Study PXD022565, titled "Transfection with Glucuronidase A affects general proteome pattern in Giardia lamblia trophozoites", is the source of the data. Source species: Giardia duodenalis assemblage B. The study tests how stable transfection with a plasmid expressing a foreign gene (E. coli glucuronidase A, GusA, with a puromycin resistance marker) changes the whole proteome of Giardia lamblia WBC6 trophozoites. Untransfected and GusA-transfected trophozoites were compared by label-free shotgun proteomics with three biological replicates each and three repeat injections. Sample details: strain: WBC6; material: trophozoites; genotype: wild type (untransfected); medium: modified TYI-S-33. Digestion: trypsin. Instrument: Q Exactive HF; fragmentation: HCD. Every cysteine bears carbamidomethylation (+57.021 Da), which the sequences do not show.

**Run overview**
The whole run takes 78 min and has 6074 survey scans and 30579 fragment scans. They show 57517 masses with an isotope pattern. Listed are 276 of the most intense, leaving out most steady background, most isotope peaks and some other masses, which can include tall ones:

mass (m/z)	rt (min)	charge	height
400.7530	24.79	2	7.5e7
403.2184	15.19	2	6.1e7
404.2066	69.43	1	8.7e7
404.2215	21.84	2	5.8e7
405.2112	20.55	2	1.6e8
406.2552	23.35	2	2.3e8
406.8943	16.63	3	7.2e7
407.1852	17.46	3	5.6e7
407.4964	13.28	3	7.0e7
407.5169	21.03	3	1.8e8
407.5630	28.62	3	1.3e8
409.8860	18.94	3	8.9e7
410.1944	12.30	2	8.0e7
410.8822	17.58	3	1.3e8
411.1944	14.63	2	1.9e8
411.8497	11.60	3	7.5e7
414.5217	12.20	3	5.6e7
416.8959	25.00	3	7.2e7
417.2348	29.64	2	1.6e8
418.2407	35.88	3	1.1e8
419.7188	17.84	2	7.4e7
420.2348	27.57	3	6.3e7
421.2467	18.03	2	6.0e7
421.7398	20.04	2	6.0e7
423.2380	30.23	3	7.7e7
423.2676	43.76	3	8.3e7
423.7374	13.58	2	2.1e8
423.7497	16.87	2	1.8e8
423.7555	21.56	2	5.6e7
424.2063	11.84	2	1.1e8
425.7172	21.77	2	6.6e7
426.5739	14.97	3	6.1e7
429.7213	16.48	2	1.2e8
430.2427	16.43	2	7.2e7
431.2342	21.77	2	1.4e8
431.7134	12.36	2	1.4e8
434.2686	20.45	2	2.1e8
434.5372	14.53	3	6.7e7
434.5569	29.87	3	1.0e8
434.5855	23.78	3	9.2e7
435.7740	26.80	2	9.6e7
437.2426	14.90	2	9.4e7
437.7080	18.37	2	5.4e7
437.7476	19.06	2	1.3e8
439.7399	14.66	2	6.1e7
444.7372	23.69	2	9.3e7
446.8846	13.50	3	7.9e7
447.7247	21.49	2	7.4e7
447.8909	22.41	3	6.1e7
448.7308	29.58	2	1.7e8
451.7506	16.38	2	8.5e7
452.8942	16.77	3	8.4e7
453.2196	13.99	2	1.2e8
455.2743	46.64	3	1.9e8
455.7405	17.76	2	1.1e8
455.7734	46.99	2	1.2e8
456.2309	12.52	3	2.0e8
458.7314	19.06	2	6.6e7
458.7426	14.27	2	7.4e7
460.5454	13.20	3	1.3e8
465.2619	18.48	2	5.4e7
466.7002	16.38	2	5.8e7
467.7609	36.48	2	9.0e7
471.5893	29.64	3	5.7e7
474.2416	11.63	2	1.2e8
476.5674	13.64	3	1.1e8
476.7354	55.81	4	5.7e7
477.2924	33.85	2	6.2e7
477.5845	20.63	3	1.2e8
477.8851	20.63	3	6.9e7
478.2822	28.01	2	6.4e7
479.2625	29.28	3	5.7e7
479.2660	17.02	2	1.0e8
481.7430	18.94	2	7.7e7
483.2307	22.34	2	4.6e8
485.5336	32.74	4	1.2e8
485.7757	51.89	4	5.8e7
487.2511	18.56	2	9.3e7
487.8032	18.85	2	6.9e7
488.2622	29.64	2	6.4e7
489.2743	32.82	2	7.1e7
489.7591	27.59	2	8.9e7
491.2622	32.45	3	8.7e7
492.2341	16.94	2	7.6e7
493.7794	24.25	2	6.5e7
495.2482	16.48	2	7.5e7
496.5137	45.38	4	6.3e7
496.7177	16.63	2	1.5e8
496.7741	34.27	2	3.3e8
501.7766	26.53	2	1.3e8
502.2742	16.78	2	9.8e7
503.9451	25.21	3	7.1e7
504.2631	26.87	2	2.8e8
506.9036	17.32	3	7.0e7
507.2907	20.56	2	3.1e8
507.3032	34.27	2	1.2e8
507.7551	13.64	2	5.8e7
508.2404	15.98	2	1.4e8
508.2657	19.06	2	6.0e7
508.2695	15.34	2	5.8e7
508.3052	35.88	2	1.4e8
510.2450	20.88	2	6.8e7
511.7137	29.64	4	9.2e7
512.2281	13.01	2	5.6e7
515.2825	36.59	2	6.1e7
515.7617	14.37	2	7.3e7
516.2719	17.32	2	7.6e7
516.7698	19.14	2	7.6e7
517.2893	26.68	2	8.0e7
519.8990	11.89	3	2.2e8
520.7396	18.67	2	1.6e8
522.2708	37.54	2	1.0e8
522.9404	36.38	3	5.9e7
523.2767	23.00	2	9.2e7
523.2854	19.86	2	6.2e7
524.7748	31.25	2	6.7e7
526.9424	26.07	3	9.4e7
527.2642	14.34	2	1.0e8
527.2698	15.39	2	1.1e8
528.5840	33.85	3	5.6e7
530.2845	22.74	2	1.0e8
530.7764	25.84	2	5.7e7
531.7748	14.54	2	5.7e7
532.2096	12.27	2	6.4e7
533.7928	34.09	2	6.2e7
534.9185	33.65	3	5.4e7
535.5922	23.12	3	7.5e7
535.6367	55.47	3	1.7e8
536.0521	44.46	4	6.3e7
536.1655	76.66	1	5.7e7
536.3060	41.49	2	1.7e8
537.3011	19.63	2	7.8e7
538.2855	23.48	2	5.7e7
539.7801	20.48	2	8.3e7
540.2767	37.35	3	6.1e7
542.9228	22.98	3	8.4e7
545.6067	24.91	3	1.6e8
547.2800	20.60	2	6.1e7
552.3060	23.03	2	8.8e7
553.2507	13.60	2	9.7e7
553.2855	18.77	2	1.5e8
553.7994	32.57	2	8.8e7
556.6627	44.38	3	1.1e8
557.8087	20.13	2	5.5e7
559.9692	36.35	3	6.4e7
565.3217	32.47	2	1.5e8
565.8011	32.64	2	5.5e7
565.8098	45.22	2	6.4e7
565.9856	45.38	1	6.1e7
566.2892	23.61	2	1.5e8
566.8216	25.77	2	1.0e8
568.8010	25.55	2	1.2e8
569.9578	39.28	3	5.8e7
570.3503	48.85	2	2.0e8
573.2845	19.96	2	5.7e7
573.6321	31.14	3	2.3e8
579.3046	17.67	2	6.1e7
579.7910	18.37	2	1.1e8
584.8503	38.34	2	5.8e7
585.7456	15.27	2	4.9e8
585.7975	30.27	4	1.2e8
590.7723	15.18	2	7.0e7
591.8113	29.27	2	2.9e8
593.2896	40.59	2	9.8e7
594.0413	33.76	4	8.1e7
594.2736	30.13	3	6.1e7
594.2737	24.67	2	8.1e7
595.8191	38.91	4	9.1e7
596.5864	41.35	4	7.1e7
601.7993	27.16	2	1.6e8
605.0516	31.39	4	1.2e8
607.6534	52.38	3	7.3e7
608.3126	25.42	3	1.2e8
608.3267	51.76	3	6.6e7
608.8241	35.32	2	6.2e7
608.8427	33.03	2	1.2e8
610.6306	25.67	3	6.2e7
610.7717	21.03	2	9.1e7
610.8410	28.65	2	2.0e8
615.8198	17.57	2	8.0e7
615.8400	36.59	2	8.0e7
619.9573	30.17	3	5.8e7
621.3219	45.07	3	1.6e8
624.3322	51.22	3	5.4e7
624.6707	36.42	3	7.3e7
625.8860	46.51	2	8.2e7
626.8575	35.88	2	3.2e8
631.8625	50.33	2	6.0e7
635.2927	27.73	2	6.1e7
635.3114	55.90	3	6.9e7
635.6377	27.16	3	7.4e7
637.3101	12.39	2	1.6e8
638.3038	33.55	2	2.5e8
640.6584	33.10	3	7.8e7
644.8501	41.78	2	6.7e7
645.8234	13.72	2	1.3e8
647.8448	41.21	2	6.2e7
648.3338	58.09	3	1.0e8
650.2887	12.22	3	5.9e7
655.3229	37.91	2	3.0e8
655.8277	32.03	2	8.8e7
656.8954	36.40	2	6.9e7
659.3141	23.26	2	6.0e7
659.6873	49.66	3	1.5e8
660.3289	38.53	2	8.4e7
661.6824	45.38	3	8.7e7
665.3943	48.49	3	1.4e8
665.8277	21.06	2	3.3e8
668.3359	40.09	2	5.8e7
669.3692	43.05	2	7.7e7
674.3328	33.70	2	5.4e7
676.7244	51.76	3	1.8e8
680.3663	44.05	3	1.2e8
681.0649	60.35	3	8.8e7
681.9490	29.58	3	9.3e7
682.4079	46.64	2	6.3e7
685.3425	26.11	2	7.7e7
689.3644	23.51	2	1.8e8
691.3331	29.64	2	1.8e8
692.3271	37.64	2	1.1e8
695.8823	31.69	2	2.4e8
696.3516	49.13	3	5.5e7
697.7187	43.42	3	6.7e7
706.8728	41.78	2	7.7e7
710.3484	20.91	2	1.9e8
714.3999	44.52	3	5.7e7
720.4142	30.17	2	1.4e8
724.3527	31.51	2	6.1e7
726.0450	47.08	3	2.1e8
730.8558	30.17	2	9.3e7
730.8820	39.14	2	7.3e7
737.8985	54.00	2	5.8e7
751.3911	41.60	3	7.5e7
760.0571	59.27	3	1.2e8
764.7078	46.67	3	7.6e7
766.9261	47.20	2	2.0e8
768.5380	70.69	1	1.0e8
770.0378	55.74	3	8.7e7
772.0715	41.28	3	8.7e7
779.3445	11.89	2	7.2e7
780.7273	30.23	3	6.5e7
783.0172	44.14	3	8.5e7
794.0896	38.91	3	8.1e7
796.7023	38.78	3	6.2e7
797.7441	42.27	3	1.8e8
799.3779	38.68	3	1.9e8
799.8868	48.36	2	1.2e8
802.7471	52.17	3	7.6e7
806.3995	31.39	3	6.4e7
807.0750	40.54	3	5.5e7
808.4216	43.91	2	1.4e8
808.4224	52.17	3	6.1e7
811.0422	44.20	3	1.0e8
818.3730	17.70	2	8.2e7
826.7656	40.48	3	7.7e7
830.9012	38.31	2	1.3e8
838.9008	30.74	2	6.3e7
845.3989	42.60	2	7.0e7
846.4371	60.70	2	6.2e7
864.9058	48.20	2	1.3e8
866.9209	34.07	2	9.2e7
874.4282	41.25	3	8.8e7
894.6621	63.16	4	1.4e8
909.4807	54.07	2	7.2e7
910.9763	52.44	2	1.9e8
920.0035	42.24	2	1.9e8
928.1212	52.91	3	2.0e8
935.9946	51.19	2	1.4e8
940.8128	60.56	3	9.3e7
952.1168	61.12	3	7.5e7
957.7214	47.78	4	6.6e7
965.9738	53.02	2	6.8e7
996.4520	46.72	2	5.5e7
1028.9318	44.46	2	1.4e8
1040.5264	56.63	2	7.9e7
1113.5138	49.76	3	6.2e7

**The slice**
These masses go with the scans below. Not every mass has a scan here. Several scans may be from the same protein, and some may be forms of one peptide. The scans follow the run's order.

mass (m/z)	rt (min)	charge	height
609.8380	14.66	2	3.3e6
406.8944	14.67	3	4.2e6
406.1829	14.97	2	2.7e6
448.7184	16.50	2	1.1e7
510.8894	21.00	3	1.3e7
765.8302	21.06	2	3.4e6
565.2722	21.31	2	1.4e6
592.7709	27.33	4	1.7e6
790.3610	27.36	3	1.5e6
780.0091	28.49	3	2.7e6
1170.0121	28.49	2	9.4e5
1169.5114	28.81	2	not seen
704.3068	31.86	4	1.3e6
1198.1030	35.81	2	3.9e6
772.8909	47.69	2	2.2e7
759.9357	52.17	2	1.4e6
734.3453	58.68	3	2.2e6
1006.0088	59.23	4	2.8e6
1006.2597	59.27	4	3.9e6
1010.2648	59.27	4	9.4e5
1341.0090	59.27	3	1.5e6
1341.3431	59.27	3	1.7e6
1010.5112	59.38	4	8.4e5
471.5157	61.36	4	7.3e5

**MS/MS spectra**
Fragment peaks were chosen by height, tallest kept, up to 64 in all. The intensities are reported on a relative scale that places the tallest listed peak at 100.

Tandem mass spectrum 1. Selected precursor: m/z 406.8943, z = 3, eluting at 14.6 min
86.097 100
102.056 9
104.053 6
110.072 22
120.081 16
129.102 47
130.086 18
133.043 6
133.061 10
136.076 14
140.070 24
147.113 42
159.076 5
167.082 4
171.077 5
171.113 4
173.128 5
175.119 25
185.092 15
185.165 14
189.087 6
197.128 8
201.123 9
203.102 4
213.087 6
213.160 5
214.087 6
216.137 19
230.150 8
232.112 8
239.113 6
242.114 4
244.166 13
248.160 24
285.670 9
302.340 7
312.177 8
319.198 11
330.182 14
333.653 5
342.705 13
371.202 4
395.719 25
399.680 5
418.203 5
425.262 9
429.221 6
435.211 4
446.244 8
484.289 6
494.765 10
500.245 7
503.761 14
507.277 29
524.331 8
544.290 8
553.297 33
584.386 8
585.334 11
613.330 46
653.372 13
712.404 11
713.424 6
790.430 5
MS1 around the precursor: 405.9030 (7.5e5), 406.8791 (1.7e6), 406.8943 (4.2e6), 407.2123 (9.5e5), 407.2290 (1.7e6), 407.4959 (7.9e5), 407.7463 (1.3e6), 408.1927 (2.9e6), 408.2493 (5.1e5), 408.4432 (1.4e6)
Leading candidate: IVRDEVTSATK [very strong]
Fragment ions:
147.11	y1
248.16	y2
319.20	y3
507.28	y5
503.76	y9++
553.30	y10++
213.16	b2
484.29	b4
613.33	b5
712.40	b6
129.10	y1-H2O
130.09	y1-NH3
230.15	y2-H2O
544.29	y10-H2O++
185.17	a2
585.33	a5
159.08	SA internal
171.08	TS-H2O internal
173.13	VT-CO internal
189.09	TS internal
201.12	VT internal
371.20	VRD internal
500.25	VRDE internal
86.10	immonium L/I
102.06	immonium E

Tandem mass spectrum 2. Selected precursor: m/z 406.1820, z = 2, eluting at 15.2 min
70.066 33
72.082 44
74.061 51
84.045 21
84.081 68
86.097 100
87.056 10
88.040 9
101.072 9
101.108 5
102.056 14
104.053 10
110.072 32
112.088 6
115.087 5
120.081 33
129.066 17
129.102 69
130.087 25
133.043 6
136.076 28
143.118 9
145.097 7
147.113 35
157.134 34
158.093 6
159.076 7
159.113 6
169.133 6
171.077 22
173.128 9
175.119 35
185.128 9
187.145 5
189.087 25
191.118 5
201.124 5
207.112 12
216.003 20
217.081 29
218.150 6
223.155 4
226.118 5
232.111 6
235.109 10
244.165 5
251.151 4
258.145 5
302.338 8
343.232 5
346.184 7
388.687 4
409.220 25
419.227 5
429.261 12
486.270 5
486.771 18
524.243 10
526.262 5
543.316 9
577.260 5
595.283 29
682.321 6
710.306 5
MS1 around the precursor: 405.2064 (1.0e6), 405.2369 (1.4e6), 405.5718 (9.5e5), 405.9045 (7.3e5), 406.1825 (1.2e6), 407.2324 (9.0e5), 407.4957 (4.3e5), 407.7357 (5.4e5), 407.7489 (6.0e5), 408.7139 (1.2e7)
Leading candidate: TDADSFR [very strong]
Fragment ions:
175.12	y1
409.22	y3
524.24	y4
595.28	y5
710.31	y6
217.08	b2
158.09	y1-NH3
74.06	a1
189.09	a2
88.04	immonium D
112.09	immonium R-NH3
120.08	immonium F

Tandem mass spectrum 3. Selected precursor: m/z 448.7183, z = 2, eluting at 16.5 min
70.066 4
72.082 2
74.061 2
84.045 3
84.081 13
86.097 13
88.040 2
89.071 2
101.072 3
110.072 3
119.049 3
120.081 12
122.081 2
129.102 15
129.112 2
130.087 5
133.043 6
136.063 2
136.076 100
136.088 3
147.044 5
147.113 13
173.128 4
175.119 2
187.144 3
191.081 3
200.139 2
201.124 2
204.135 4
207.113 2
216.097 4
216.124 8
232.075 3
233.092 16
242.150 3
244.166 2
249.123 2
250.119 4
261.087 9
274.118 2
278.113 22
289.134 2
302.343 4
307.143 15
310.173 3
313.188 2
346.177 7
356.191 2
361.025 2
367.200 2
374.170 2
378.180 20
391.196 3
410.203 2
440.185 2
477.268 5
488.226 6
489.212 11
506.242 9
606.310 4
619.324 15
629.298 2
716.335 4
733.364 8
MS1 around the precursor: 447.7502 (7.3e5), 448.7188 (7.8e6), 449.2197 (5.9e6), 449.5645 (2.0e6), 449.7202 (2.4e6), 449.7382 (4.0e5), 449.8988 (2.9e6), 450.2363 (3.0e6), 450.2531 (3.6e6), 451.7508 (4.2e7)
Leading candidate: YNIQACK [very strong]
Fragment ions:
147.11	y1
307.14	y2
378.18	y3
506.24	y4
619.32	y5
733.36	y6
278.11	b2
391.20	b3
129.10	y1-H2O
130.09	y1-NH3
289.13	y2-H2O
488.23	y4-H2O
489.21	y4-NH3
716.34	y6-NH3
261.09	b2-NH3
374.17	b3-NH3
250.12	a2
232.08	AC internal
242.15	IQ internal
313.19	IQA internal
356.19	NIQ internal
84.05	immonium Q-NH3
84.08	immonium K-NH3
86.10	immonium L/I
101.07	immonium Q
133.04	immonium C(cam)
136.08	immonium Y

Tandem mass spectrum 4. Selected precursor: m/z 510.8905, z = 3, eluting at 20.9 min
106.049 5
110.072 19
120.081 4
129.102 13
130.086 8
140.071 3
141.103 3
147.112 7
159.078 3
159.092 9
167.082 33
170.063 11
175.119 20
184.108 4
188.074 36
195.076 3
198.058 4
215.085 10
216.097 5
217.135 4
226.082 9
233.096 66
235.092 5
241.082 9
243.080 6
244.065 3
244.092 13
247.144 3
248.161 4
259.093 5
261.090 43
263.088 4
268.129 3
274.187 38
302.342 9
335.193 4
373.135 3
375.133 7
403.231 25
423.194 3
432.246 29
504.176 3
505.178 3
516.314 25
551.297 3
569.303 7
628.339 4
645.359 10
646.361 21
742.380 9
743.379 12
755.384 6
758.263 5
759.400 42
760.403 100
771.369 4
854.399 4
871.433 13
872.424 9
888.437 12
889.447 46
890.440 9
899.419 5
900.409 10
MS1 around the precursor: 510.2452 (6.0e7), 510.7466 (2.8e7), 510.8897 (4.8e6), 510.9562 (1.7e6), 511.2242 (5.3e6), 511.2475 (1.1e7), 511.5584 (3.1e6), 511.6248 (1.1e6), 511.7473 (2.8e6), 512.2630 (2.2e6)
Leading candidate: QMEEEEWHPSTK [strong]
Fragment ions:
147.11	y1
248.16	y2
335.19	y3
432.25	y4
569.30	y5
755.38	y6
129.10	y1-H2O
130.09	y1-NH3
159.09	y3-H2O++
551.30	y5-H2O
243.08	b2-NH3
758.26	b6-H2O
110.07	immonium H
Probable co-eluting peptide: MENEIEVR [z=2] - y1 175.12, b2 261.09, y2 274.19, b3 375.13, y3 403.23, b4 504.18, y4 516.31, y5 645.36, y6 759.40, y7 888.44

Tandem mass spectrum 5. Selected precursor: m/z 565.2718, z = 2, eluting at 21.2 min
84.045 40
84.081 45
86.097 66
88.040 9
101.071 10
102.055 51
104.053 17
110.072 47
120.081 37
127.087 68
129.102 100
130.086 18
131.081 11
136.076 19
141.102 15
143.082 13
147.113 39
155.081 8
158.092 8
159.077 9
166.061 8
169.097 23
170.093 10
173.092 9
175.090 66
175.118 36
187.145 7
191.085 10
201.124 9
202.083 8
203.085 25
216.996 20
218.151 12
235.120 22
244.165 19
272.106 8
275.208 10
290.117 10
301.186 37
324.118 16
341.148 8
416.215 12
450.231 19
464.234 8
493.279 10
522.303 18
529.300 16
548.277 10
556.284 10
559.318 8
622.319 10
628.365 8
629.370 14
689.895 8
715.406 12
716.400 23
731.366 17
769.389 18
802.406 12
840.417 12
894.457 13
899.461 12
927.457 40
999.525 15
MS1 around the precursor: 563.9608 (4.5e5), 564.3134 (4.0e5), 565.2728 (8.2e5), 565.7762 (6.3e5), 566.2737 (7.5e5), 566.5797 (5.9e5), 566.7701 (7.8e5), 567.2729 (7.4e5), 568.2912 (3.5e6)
Leading candidate: AMSAFESMKK [very strong]
Fragment ions:
147.11	y1
275.21	y2
493.28	y4
622.32	y5
769.39	y6
840.42	y7
927.46	y8
464.23	y8++
203.09	b2
290.12	b3
129.10	y1-H2O
130.09	y1-NH3
272.11	b3-H2O
175.09	a2
84.05	immonium E-H2O
84.08	immonium K-NH3
102.06	immonium E
104.05	immonium M
120.08	immonium F

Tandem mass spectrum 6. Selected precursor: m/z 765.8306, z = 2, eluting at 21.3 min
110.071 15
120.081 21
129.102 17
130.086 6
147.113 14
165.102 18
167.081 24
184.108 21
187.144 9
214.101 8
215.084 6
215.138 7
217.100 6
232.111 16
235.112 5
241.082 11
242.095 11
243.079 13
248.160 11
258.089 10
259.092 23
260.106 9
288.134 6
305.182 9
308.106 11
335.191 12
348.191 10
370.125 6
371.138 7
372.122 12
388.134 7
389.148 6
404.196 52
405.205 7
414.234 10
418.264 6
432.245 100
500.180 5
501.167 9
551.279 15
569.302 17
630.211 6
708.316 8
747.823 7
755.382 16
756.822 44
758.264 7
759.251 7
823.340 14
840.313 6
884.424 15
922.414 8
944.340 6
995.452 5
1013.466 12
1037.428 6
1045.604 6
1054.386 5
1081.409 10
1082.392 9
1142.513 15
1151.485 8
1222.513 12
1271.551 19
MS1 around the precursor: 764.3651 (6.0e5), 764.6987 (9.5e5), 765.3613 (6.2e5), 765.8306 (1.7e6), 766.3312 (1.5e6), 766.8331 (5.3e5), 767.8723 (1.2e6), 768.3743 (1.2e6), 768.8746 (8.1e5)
The same neutral mass as scan 4, at another charge and at about the same time. Recurring here: that scan's y1, y2, y3, y4, y5 and y6.
Leading candidate: QMEEEEWHPSTK [very strong]
Fragment ions:
147.11	y1
248.16	y2
335.19	y3
432.25	y4
569.30	y5
755.38	y6
884.42	y7
1013.47	y8
1142.51	y9
1271.55	y10
260.11	b2
389.15	b3
129.10	y1-H2O
130.09	y1-NH3
414.23	y4-H2O
995.45	y8-H2O
242.10	b2-H2O
243.08	b2-NH3
371.14	b3-H2O
372.12	b3-NH3
500.18	b4-H2O
501.17	b4-NH3
630.21	b5-NH3
758.26	b6-H2O
759.25	b6-NH3
944.34	b7-H2O
1081.41	b8-H2O
1082.39	b8-NH3
232.11	a2
756.82	parent-H2O++
241.08	EE-H2O internal
259.09	EE internal
370.13	EEE-H2O internal
388.13	EEE internal
110.07	immonium H
Probable co-eluting peptide: FCANDVDTSDETR [z=2] - b2 308.11, y3 405.21, y6 708.32, y7 823.34, y8 922.41, y10 1151.49, y11 1222.51

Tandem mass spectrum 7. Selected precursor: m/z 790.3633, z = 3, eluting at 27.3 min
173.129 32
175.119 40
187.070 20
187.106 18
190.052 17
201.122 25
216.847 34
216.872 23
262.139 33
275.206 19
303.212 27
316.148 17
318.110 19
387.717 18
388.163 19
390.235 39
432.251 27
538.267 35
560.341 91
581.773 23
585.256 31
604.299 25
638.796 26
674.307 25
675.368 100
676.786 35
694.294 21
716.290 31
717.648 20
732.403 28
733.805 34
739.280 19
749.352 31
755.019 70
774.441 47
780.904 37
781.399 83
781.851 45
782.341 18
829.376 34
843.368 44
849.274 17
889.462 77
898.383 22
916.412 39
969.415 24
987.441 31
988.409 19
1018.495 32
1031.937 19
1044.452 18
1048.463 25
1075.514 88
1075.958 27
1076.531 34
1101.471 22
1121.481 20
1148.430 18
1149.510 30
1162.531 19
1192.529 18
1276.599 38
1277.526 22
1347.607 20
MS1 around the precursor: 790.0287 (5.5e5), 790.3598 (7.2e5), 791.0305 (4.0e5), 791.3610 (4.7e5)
Leading candidate: unknown

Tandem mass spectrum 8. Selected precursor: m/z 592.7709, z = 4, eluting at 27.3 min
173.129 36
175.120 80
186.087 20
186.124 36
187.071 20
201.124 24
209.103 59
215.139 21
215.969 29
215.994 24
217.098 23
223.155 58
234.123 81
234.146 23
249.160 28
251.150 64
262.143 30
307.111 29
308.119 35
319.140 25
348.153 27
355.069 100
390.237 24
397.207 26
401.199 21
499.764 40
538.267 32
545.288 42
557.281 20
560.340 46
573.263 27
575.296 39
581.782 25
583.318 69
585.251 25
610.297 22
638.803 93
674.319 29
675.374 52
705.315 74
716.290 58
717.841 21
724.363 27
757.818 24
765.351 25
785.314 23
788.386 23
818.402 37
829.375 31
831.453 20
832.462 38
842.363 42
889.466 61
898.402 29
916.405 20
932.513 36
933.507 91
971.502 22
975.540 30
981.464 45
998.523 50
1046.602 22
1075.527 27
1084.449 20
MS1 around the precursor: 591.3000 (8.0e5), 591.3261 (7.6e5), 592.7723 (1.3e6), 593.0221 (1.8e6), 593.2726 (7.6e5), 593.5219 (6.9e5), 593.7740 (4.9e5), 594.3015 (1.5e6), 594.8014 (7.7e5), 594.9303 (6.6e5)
Leading candidate: unassigned

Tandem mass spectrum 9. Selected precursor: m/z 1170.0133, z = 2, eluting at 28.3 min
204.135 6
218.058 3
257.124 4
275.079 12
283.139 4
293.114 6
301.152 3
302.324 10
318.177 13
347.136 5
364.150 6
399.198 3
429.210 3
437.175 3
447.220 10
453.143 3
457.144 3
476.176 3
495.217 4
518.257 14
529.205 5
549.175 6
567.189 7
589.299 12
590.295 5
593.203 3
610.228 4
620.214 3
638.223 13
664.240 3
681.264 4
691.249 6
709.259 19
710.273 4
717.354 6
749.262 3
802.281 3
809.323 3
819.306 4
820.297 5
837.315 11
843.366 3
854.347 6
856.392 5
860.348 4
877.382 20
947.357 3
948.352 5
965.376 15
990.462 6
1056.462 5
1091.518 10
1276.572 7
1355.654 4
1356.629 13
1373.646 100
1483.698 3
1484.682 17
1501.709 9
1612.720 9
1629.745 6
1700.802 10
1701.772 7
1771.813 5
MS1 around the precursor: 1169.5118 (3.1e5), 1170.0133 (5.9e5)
Leading candidate: GGCYEAAQQPGQTICQAAENGK at M+1 [very strong]
Fragment ions:
204.14	y2
318.18	y3
447.22	y4
518.26	y5
589.30	y6
717.35	y7
877.38	y8
990.46	y9
1091.52	y10
1276.57	y12
1373.65	y13
1501.71	y14
1629.75	y15
1700.80	y16
1771.81	y17
275.08	b3
567.19	b5
638.22	b6
709.26	b7
837.32	b8
965.38	b9
301.15	y3-NH3
429.21	y4-H2O
860.35	y8-NH3
1355.65	y13-H2O
1356.63	y13-NH3
1483.70	y14-H2O
1484.68	y14-NH3
1612.72	y15-NH3
549.18	b5-H2O
620.21	b6-H2O
691.25	b7-H2O
819.31	b8-H2O
820.30	b8-NH3
947.36	b9-H2O
948.35	b9-NH3
610.23	a6
681.26	a7
809.32	a8
218.06	GC internal
257.12	QQ internal
283.14	QPG internal
293.11	YE internal
364.15	YEA internal
399.20	AAQQ internal
453.14	CYE internal

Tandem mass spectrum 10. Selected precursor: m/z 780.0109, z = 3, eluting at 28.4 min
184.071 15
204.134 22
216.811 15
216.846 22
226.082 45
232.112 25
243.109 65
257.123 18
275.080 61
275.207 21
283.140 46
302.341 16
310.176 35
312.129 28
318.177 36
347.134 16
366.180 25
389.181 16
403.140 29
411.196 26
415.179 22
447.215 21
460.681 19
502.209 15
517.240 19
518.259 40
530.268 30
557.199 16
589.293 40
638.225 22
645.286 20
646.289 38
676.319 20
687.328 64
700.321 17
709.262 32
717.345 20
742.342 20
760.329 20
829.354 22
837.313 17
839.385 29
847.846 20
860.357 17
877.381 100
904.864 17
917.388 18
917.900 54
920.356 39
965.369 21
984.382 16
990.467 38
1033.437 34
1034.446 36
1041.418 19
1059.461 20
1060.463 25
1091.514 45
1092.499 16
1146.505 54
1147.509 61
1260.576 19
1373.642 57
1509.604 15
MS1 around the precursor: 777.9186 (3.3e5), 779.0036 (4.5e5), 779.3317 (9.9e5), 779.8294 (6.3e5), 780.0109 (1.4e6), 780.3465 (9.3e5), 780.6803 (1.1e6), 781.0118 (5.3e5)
Leading candidate: GGCYEAAQQPGQTICQAAENGK [very strong]
Fragment ions:
204.13	y2
318.18	y3
447.22	y4
518.26	y5
589.29	y6
717.35	y7
877.38	y8
990.47	y9
1091.51	y10
1373.64	y13
687.33	y13++
275.08	b3
638.23	b6
709.26	b7
837.31	b8
965.37	b9
700.32	y7-NH3
860.36	y8-NH3
742.34	y14-H2O++
283.14	QPG internal
411.20	QQPG internal

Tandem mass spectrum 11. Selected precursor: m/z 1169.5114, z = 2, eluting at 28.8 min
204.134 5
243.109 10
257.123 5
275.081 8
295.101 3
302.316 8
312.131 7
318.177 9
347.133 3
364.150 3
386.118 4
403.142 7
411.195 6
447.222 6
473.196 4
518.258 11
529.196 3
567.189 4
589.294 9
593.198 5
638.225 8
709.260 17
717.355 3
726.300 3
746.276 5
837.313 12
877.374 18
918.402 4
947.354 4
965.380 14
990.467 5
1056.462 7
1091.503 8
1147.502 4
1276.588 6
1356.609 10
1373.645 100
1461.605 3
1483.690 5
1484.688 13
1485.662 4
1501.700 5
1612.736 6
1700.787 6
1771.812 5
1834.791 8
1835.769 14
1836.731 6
Same neutral mass as scan 10, in a different charge state and at about the same time. Recurring here: scan 10's y4, y5, y6, y7, y8, y9, y10 and y13.
Leading candidate: GGCYEAAQQPGQTICQAAENGK [very strong]
Fragment ions:
204.13	y2
318.18	y3
447.22	y4
518.26	y5
589.29	y6
717.36	y7
877.37	y8
990.47	y9
1091.50	y10
1276.59	y12
1373.65	y13
1501.70	y14
1700.79	y16
1771.81	y17
275.08	b3
567.19	b5
638.23	b6
709.26	b7
837.31	b8
965.38	b9
1356.61	y13-NH3
1483.69	y14-H2O
1484.69	y14-NH3
1612.74	y15-NH3
947.35	b9-H2O
257.12	QQ internal
364.15	YEA internal

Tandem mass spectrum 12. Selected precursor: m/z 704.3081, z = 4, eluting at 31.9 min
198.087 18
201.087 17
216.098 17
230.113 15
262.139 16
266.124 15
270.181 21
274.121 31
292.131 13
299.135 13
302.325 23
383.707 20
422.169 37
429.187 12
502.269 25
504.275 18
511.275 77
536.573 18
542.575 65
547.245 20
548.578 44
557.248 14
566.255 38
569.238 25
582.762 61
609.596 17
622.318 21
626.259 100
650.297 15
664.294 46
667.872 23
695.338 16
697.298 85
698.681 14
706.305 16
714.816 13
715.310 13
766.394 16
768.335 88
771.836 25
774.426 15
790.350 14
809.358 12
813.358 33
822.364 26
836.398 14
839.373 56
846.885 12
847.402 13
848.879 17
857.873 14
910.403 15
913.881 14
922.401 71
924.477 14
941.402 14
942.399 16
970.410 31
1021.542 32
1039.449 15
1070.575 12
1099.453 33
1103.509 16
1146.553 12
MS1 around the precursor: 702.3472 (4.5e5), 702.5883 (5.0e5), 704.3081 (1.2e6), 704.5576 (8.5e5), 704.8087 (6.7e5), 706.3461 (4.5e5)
Leading candidate: HQYPHTASNGAYTNTAEMAAAGFCDK at M+1 [very strong]
Fragment ions:
262.14	y2
422.17	y3
569.24	y4
626.26	y5
697.30	y6
768.34	y7
839.37	y8
970.41	y9
1099.45	y10
266.12	b2
429.19	b3
547.25	b10++
582.76	b11++
664.29	b12++
714.82	b13++
771.84	b14++
822.36	b15++
548.58	b15+++
857.87	b16++
706.31	b20+++
813.36	b15-H2O++
848.88	b16-H2O++
913.88	b17-NH3++
198.09	TN-H2O internal
201.09	AE internal
216.10	TN internal
274.12	MAA internal
292.13	QY internal

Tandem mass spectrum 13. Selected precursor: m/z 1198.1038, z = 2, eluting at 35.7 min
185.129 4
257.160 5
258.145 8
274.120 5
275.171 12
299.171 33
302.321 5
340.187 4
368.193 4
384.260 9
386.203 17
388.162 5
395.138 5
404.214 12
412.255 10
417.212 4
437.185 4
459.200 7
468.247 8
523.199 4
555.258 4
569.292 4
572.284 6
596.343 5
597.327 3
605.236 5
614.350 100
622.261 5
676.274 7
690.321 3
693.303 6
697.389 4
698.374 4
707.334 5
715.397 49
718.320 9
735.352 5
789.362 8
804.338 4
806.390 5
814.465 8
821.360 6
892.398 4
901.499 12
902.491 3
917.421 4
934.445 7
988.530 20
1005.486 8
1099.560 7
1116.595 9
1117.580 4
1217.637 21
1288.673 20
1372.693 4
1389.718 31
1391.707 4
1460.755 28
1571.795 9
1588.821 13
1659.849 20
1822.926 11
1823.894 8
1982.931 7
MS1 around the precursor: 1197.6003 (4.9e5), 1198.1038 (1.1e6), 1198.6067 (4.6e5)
Leading candidate: none found

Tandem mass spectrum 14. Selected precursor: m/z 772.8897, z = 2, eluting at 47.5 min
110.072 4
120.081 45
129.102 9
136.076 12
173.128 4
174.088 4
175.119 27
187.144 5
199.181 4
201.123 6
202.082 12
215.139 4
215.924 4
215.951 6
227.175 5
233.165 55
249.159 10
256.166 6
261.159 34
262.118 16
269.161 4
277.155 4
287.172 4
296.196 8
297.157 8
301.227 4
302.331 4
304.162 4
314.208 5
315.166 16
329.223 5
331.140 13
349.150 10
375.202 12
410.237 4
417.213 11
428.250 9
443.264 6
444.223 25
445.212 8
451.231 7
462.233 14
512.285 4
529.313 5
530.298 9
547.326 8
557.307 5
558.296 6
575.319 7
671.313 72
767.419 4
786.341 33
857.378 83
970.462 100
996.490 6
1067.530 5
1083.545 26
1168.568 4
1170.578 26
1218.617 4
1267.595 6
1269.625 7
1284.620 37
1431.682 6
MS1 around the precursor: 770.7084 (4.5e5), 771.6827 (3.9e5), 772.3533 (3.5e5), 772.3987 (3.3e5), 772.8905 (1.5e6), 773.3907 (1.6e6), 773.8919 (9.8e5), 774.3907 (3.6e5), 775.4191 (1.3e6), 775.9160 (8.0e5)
Leading candidate: IFNSLLADGYFER [very strong]
Fragment ions:
175.12	y1
304.16	y2
451.23	y3
671.31	y5
786.34	y6
857.38	y7
970.46	y8
1083.55	y9
1170.58	y10
1284.62	y11
1431.68	y12
261.16	b2
375.20	b3
462.23	b4
575.32	b5
1267.60	y11-NH3
444.22	b4-H2O
445.21	b4-NH3
557.31	b5-H2O
558.30	b5-NH3
233.17	a2
547.33	a5
173.13	SL-CO internal
174.09	NS-CO internal
199.18	LL-CO internal
201.12	SL internal
202.08	NS internal
227.18	LL internal
262.12	FN internal
296.20	SLL-H2O internal
297.16	NSL-H2O internal
314.21	SLL internal
315.17	NSL internal
331.14	FNS-H2O internal
349.15	FNS internal
428.25	NSLL internal
120.08	immonium F
136.08	immonium Y

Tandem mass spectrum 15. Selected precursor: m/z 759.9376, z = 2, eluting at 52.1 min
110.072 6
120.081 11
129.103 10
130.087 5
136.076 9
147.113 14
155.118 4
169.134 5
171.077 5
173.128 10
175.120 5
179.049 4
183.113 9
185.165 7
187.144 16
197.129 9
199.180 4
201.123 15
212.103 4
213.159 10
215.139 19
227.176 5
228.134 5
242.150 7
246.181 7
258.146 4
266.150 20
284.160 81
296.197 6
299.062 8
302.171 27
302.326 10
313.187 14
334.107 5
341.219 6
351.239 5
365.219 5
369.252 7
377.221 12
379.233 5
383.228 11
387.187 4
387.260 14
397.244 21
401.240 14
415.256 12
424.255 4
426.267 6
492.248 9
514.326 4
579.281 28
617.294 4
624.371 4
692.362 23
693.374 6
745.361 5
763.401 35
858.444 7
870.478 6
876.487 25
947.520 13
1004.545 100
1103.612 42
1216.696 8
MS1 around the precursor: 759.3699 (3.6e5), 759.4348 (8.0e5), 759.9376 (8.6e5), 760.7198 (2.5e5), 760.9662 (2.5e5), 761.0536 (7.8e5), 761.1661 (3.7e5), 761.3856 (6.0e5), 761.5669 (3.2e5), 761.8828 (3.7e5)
Leading candidate: LSTLVGAIAISDMVK at M+1 [very strong]
Fragment ions:
147.11	y1
246.18	y2
377.22	y3
492.25	y4
579.28	y5
692.36	y6
763.40	y7
876.49	y8
947.52	y9
1004.55	y10
1103.61	y11
1216.70	y12
201.12	b2
302.17	b3
415.26	b4
514.33	b5
129.10	y1-H2O
130.09	y1-NH3
183.11	b2-H2O
284.16	b3-H2O
397.24	b4-H2O
624.37	b7-H2O
173.13	a2
387.26	a4
185.17	LV-CO internal
187.14	TL-CO internal
197.13	TL-H2O internal
213.16	LV internal
215.14	TL internal
228.13	VGA internal
242.15	GAI internal
313.19	GAIA internal
334.11	SDM internal
341.22	LVGA internal
369.25	AIAI internal
387.19	AISD internal
401.24	STLV internal

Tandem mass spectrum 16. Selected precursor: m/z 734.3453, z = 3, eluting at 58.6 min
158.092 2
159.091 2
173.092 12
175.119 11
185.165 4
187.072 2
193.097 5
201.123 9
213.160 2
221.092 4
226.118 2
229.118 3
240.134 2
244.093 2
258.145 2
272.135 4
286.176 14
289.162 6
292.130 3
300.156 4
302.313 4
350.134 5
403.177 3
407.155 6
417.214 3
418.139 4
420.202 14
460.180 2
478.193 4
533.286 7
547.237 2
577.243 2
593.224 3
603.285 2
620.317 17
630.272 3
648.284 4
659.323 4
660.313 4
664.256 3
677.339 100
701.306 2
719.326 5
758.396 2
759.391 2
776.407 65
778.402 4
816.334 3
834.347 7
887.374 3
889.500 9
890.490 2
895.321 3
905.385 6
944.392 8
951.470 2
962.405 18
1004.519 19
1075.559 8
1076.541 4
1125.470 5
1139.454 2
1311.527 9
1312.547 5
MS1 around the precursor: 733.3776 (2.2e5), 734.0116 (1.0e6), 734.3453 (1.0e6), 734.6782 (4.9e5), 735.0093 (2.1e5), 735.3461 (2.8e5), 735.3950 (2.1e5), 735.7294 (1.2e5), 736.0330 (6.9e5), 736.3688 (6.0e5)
Leading candidate: TALMCAADAGYADIVGSLMNR at M+1 [very strong]
Fragment ions:
175.12	y1
289.16	y2
420.20	y3
533.29	y4
620.32	y5
677.34	y6
776.41	y7
889.50	y8
1004.52	y9
1075.56	y10
173.09	b2
286.18	b3
417.21	b4
577.24	b5
648.28	b6
719.33	b7
834.35	b8
905.39	b9
962.41	b10
1125.47	b11
1311.53	b13
158.09	y1-NH3
272.14	y2-NH3
403.18	y3-NH3
659.32	y6-H2O
660.31	y6-NH3
758.40	y7-H2O
630.27	b6-H2O
701.31	b7-H2O
816.33	b8-H2O
887.37	b9-H2O
944.39	b10-H2O
185.17	IV-CO internal
187.07	AD internal
193.10	GY-CO internal
201.12	SL internal
213.16	IV internal
221.09	GY internal
229.12	DI internal
240.13	GSL-H2O internal
244.09	DAG internal
258.15	GSL internal
292.13	AGY internal
300.16	ADI internal
350.13	YAD internal
407.16	DAGY internal
418.14	CAAD internal

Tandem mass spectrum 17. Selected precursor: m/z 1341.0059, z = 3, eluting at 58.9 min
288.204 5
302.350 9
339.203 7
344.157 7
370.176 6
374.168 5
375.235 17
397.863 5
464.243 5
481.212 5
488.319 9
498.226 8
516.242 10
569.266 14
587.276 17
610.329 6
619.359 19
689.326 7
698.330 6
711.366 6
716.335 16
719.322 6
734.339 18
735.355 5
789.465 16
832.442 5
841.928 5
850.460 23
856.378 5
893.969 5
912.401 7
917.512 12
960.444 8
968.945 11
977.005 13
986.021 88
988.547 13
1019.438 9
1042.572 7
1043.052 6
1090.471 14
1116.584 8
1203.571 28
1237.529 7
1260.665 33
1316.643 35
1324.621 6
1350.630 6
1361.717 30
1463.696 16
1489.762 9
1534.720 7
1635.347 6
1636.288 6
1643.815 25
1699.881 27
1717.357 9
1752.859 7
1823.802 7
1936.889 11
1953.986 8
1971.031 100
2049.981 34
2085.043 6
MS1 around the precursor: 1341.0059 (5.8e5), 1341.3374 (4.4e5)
Leading candidate: AATSGQAFPQCVFSHYALIPSSPLQTGSQAQGIMLSIR at M+1 [strong]
Fragment ions:
288.20	y2
375.24	y3
488.32	y4
619.36	y5
789.47	y7
917.51	y8
988.55	y9
1260.67	y12
1361.72	y13
1489.76	y14
850.46	y16++
893.97	y17++
1971.03	y19
986.02	y19++
1042.57	y20++
1643.82	y30++
1717.36	y31++
1752.86	y32++
516.24	b6
587.28	b7
734.34	b8
1823.80	b17
912.40	b17++
1936.89	b18
968.95	b18++
2049.98	b19
1953.99	y19-NH3
977.01	y19-H2O++
1635.35	y30-NH3++
370.18	b5-H2O
498.23	b6-H2O
569.27	b7-H2O
716.34	b8-H2O
960.44	b18-NH3++
1636.29	b32-NH3++
339.20	PLQ internal
344.16	SGQA internal
374.17	TSGQ internal

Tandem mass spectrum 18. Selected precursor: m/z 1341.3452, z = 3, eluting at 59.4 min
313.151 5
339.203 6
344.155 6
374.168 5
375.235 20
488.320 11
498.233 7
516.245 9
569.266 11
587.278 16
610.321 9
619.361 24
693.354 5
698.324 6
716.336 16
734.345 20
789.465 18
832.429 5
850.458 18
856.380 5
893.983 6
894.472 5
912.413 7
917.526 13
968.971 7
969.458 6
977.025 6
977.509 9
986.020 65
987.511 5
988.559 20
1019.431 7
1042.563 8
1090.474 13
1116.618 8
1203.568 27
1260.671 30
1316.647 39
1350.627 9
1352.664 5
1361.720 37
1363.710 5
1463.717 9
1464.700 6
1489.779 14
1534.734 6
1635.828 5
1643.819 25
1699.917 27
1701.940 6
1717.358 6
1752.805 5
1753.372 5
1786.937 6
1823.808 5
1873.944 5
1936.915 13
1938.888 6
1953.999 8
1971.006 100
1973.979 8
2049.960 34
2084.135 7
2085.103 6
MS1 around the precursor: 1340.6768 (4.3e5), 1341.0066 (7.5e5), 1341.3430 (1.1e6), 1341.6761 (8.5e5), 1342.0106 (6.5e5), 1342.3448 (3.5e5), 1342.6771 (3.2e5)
Leading candidate: AATSGQAFPQCVFSHYALIPSSPLQTGSQAQGIMLSIR at M+2 [very strong]
Fragment ions:
375.24	y3
488.32	y4
619.36	y5
789.47	y7
917.53	y8
988.56	y9
1116.62	y10
1260.67	y12
1361.72	y13
1489.78	y14
1699.92	y16
850.46	y16++
1786.94	y17
893.98	y17++
1971.01	y19
986.02	y19++
2084.14	y20
1042.56	y20++
1643.82	y30++
1717.36	y31++
516.25	b6
587.28	b7
734.35	b8
1752.81	b16
1823.81	b17
912.41	b17++
1936.92	b18
968.97	b18++
2049.96	b19
1954.00	y19-NH3
977.03	y19-H2O++
977.51	y19-NH3++
313.15	b4-H2O
498.23	b6-H2O
569.27	b7-H2O
716.34	b8-H2O
339.20	PLQ internal
344.16	SGQA internal
374.17	TSGQ internal
610.32	PSSPLQ internal

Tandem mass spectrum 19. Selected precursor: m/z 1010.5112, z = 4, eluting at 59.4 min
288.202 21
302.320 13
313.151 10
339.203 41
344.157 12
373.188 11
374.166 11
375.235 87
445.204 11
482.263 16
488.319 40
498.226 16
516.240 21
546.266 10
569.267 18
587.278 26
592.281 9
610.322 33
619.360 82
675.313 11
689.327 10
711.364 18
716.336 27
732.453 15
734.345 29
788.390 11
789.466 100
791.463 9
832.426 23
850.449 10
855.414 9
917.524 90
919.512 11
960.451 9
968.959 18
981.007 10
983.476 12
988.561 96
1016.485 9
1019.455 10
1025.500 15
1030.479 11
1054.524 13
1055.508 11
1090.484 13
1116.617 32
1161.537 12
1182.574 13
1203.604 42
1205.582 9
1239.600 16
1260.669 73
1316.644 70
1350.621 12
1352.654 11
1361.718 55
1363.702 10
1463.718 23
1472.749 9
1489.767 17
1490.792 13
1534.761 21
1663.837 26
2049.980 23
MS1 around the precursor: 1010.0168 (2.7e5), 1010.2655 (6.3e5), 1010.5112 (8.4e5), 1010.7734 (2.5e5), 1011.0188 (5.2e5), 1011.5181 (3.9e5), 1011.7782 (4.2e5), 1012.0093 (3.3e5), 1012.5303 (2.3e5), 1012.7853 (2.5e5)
Leading candidate: AATSGQAFPQCVFSHYALIP[+15.9949]SSPLQTGSQAQGIMLSIR at M+3 [weak]; or AATSGQAFPQCVFSHYALIPSSP[+15.9949]LQTGSQAQGIMLSIR at M+3 [very weak]
Too few site-determining ions to place the modification firmly.
Fragment ions (best match):
288.20	y2
375.24	y3
488.32	y4
619.36	y5
789.47	y7
917.52	y8
988.56	y9
1116.62	y10
1260.67	y12
1361.72	y13
1489.77	y14
516.24	b6
587.28	b7
734.35	b8
968.96	b18++
2049.98	b19
1025.50	b19++
1472.75	y14-NH3
313.15	b4-H2O
498.23	b6-H2O
569.27	b7-H2O
716.34	b8-H2O
1016.49	b19-H2O++
339.20	PLQ internal
344.16	SGQA internal
373.19	FPQ internal
374.17	TSGQ internal

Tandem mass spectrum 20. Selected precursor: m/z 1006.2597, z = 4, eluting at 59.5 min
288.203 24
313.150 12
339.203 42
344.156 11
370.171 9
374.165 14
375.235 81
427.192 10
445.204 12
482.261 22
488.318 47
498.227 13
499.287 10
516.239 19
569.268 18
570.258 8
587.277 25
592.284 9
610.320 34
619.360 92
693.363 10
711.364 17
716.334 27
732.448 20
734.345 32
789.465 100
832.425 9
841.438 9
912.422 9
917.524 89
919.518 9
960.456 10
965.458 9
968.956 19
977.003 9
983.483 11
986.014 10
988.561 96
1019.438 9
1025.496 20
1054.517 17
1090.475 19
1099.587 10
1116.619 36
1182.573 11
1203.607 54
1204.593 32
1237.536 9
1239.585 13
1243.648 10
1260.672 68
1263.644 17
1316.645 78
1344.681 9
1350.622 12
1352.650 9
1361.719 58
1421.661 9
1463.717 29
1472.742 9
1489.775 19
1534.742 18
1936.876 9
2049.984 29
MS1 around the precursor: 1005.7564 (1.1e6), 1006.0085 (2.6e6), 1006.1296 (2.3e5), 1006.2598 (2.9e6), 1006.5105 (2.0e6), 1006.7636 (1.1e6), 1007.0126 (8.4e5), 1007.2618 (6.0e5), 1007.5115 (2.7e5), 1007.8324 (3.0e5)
Leading candidate: AATSGQAFPQCVFSHYALIPSSPLQTGSQAQGIMLSIR at M+2 [strong]
Fragment ions:
288.20	y2
375.24	y3
488.32	y4
619.36	y5
732.45	y6
789.47	y7
917.52	y8
988.56	y9
1116.62	y10
1260.67	y12
1361.72	y13
1489.78	y14
986.01	y19++
516.24	b6
587.28	b7
734.35	b8
968.96	b18++
2049.98	b19
1025.50	b19++
1099.59	y10-NH3
1243.65	y12-NH3
1472.74	y14-NH3
313.15	b4-H2O
370.17	b5-H2O
498.23	b6-H2O
569.27	b7-H2O
716.33	b8-H2O
339.20	PLQ internal
344.16	SGQA internal
374.17	TSGQ internal
482.26	PSSPL internal
610.32	PSSPLQ internal

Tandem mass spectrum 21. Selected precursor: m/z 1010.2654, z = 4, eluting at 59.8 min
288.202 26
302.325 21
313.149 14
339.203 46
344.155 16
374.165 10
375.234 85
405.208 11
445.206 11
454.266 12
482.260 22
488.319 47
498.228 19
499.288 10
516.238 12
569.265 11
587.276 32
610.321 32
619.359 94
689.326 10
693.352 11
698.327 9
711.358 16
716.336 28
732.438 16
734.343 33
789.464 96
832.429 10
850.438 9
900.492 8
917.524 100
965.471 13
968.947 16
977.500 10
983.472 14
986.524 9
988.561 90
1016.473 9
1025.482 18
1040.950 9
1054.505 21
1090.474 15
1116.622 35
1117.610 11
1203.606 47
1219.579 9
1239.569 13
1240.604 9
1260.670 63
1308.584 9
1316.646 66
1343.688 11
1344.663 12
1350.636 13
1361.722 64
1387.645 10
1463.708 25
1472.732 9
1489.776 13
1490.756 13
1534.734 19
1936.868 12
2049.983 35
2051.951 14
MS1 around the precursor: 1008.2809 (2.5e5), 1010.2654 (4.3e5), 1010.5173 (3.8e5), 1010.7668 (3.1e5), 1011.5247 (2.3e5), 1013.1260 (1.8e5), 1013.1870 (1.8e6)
Leading candidate: AATSGQAFPQCVFSHYALIP[+15.9949]SSPLQTGSQAQGIMLSIR at M+2 [weak]; or AATSGQAFPQCVFSHYALIPSSP[+15.9949]LQTGSQAQGIMLSIR at M+2 [weak]
Too few site-determining ions to place the modification firmly.
Fragment ions (best match):
288.20	y2
375.23	y3
488.32	y4
619.36	y5
732.44	y6
789.46	y7
917.52	y8
988.56	y9
1116.62	y10
1260.67	y12
1361.72	y13
1489.78	y14
516.24	b6
587.28	b7
734.34	b8
968.95	b18++
2049.98	b19
1025.48	b19++
900.49	y8-NH3
1343.69	y13-H2O
1472.73	y14-NH3
313.15	b4-H2O
498.23	b6-H2O
569.27	b7-H2O
716.34	b8-H2O
1016.47	b19-H2O++
339.20	PLQ internal
344.16	SGQA internal
374.17	TSGQ internal

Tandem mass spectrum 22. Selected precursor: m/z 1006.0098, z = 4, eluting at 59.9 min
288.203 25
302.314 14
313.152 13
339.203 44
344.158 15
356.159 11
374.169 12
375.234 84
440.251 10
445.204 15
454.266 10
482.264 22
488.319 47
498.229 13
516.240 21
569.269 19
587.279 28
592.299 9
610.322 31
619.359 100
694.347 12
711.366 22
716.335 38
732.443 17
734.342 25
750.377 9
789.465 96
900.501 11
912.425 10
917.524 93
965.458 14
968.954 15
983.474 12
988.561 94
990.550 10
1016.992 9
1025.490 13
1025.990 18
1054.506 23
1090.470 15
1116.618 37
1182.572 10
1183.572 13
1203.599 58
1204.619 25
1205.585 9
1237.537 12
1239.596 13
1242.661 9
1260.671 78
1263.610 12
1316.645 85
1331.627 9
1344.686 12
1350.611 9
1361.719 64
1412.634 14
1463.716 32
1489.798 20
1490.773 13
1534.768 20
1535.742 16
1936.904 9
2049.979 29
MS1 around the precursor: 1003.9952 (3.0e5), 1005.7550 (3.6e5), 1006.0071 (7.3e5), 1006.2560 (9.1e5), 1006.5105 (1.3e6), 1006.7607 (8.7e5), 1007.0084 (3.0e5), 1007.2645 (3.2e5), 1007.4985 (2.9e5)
Leading candidate: AATSGQAFPQCVFSHYALIPSSPLQTGSQAQGIMLSIR at M+1 [strong]
Fragment ions:
288.20	y2
375.23	y3
488.32	y4
619.36	y5
732.44	y6
789.47	y7
917.52	y8
988.56	y9
1116.62	y10
1260.67	y12
1361.72	y13
516.24	b6
587.28	b7
734.34	b8
1936.90	b18
968.95	b18++
2049.98	b19
1025.49	b19++
900.50	y8-NH3
1242.66	y12-H2O
1344.69	y13-NH3
313.15	b4-H2O
498.23	b6-H2O
569.27	b7-H2O
716.34	b8-H2O
339.20	PLQ internal
344.16	SGQA internal
374.17	TSGQ internal
440.25	PLQT internal
482.26	PSSPL internal
610.32	PSSPLQ internal
1025.99	b19++ M+1

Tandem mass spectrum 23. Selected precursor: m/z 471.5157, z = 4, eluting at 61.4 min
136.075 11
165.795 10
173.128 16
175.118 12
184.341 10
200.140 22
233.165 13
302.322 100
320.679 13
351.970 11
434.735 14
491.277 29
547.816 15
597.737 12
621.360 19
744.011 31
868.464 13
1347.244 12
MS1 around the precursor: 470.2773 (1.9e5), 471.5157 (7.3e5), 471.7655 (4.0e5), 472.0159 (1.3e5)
Leading candidate: NLSDIVFLLLDHEAKR [strong]
Fragment ions:
175.12	y1
320.68	y5++
868.46	y7
434.74	y7++
491.28	y8++
547.82	y9++
621.36	y10++
200.14	a2

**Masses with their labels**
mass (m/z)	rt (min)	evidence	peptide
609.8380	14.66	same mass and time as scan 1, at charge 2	IVRDEVTSATK
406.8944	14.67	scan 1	IVRDEVTSATK
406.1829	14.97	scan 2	TDADSFR
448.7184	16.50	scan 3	YNIQACK
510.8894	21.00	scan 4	QMEEEEWHPSTK
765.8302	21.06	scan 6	QMEEEEWHPSTK
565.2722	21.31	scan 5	AMSAFESMKK
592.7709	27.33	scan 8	unknown
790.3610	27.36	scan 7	unknown
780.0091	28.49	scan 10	GGCYEAAQQPGQTICQAAENGK
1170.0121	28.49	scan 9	GGCYEAAQQPGQTICQAAENGK at M+1
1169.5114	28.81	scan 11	GGCYEAAQQPGQTICQAAENGK
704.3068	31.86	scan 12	HQYPHTASNGAYTNTAEMAAAGFCDK at M+1
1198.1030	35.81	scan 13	unknown
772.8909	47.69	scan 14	IFNSLLADGYFER
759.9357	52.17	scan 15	LSTLVGAIAISDMVK at M+1
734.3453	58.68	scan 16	TALMCAADAGYADIVGSLMNR at M+1
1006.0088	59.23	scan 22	AATSGQAFPQCVFSHYALIPSSPLQTGSQAQGIMLSIR at M+1
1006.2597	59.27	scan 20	AATSGQAFPQCVFSHYALIPSSPLQTGSQAQGIMLSIR at M+2
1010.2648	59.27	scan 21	AATSGQAFPQCVFSHYALIP[+15.9949]SSPLQTGSQAQGIMLSIR at M+2 (site uncertain)
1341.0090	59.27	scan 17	AATSGQAFPQCVFSHYALIPSSPLQTGSQAQGIMLSIR at M+1
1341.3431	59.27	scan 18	AATSGQAFPQCVFSHYALIPSSPLQTGSQAQGIMLSIR at M+2
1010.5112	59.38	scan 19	AATSGQAFPQCVFSHYALIP[+15.9949]SSPLQTGSQAQGIMLSIR at M+3 (site uncertain)
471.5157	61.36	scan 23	NLSDIVFLLLDHEAKR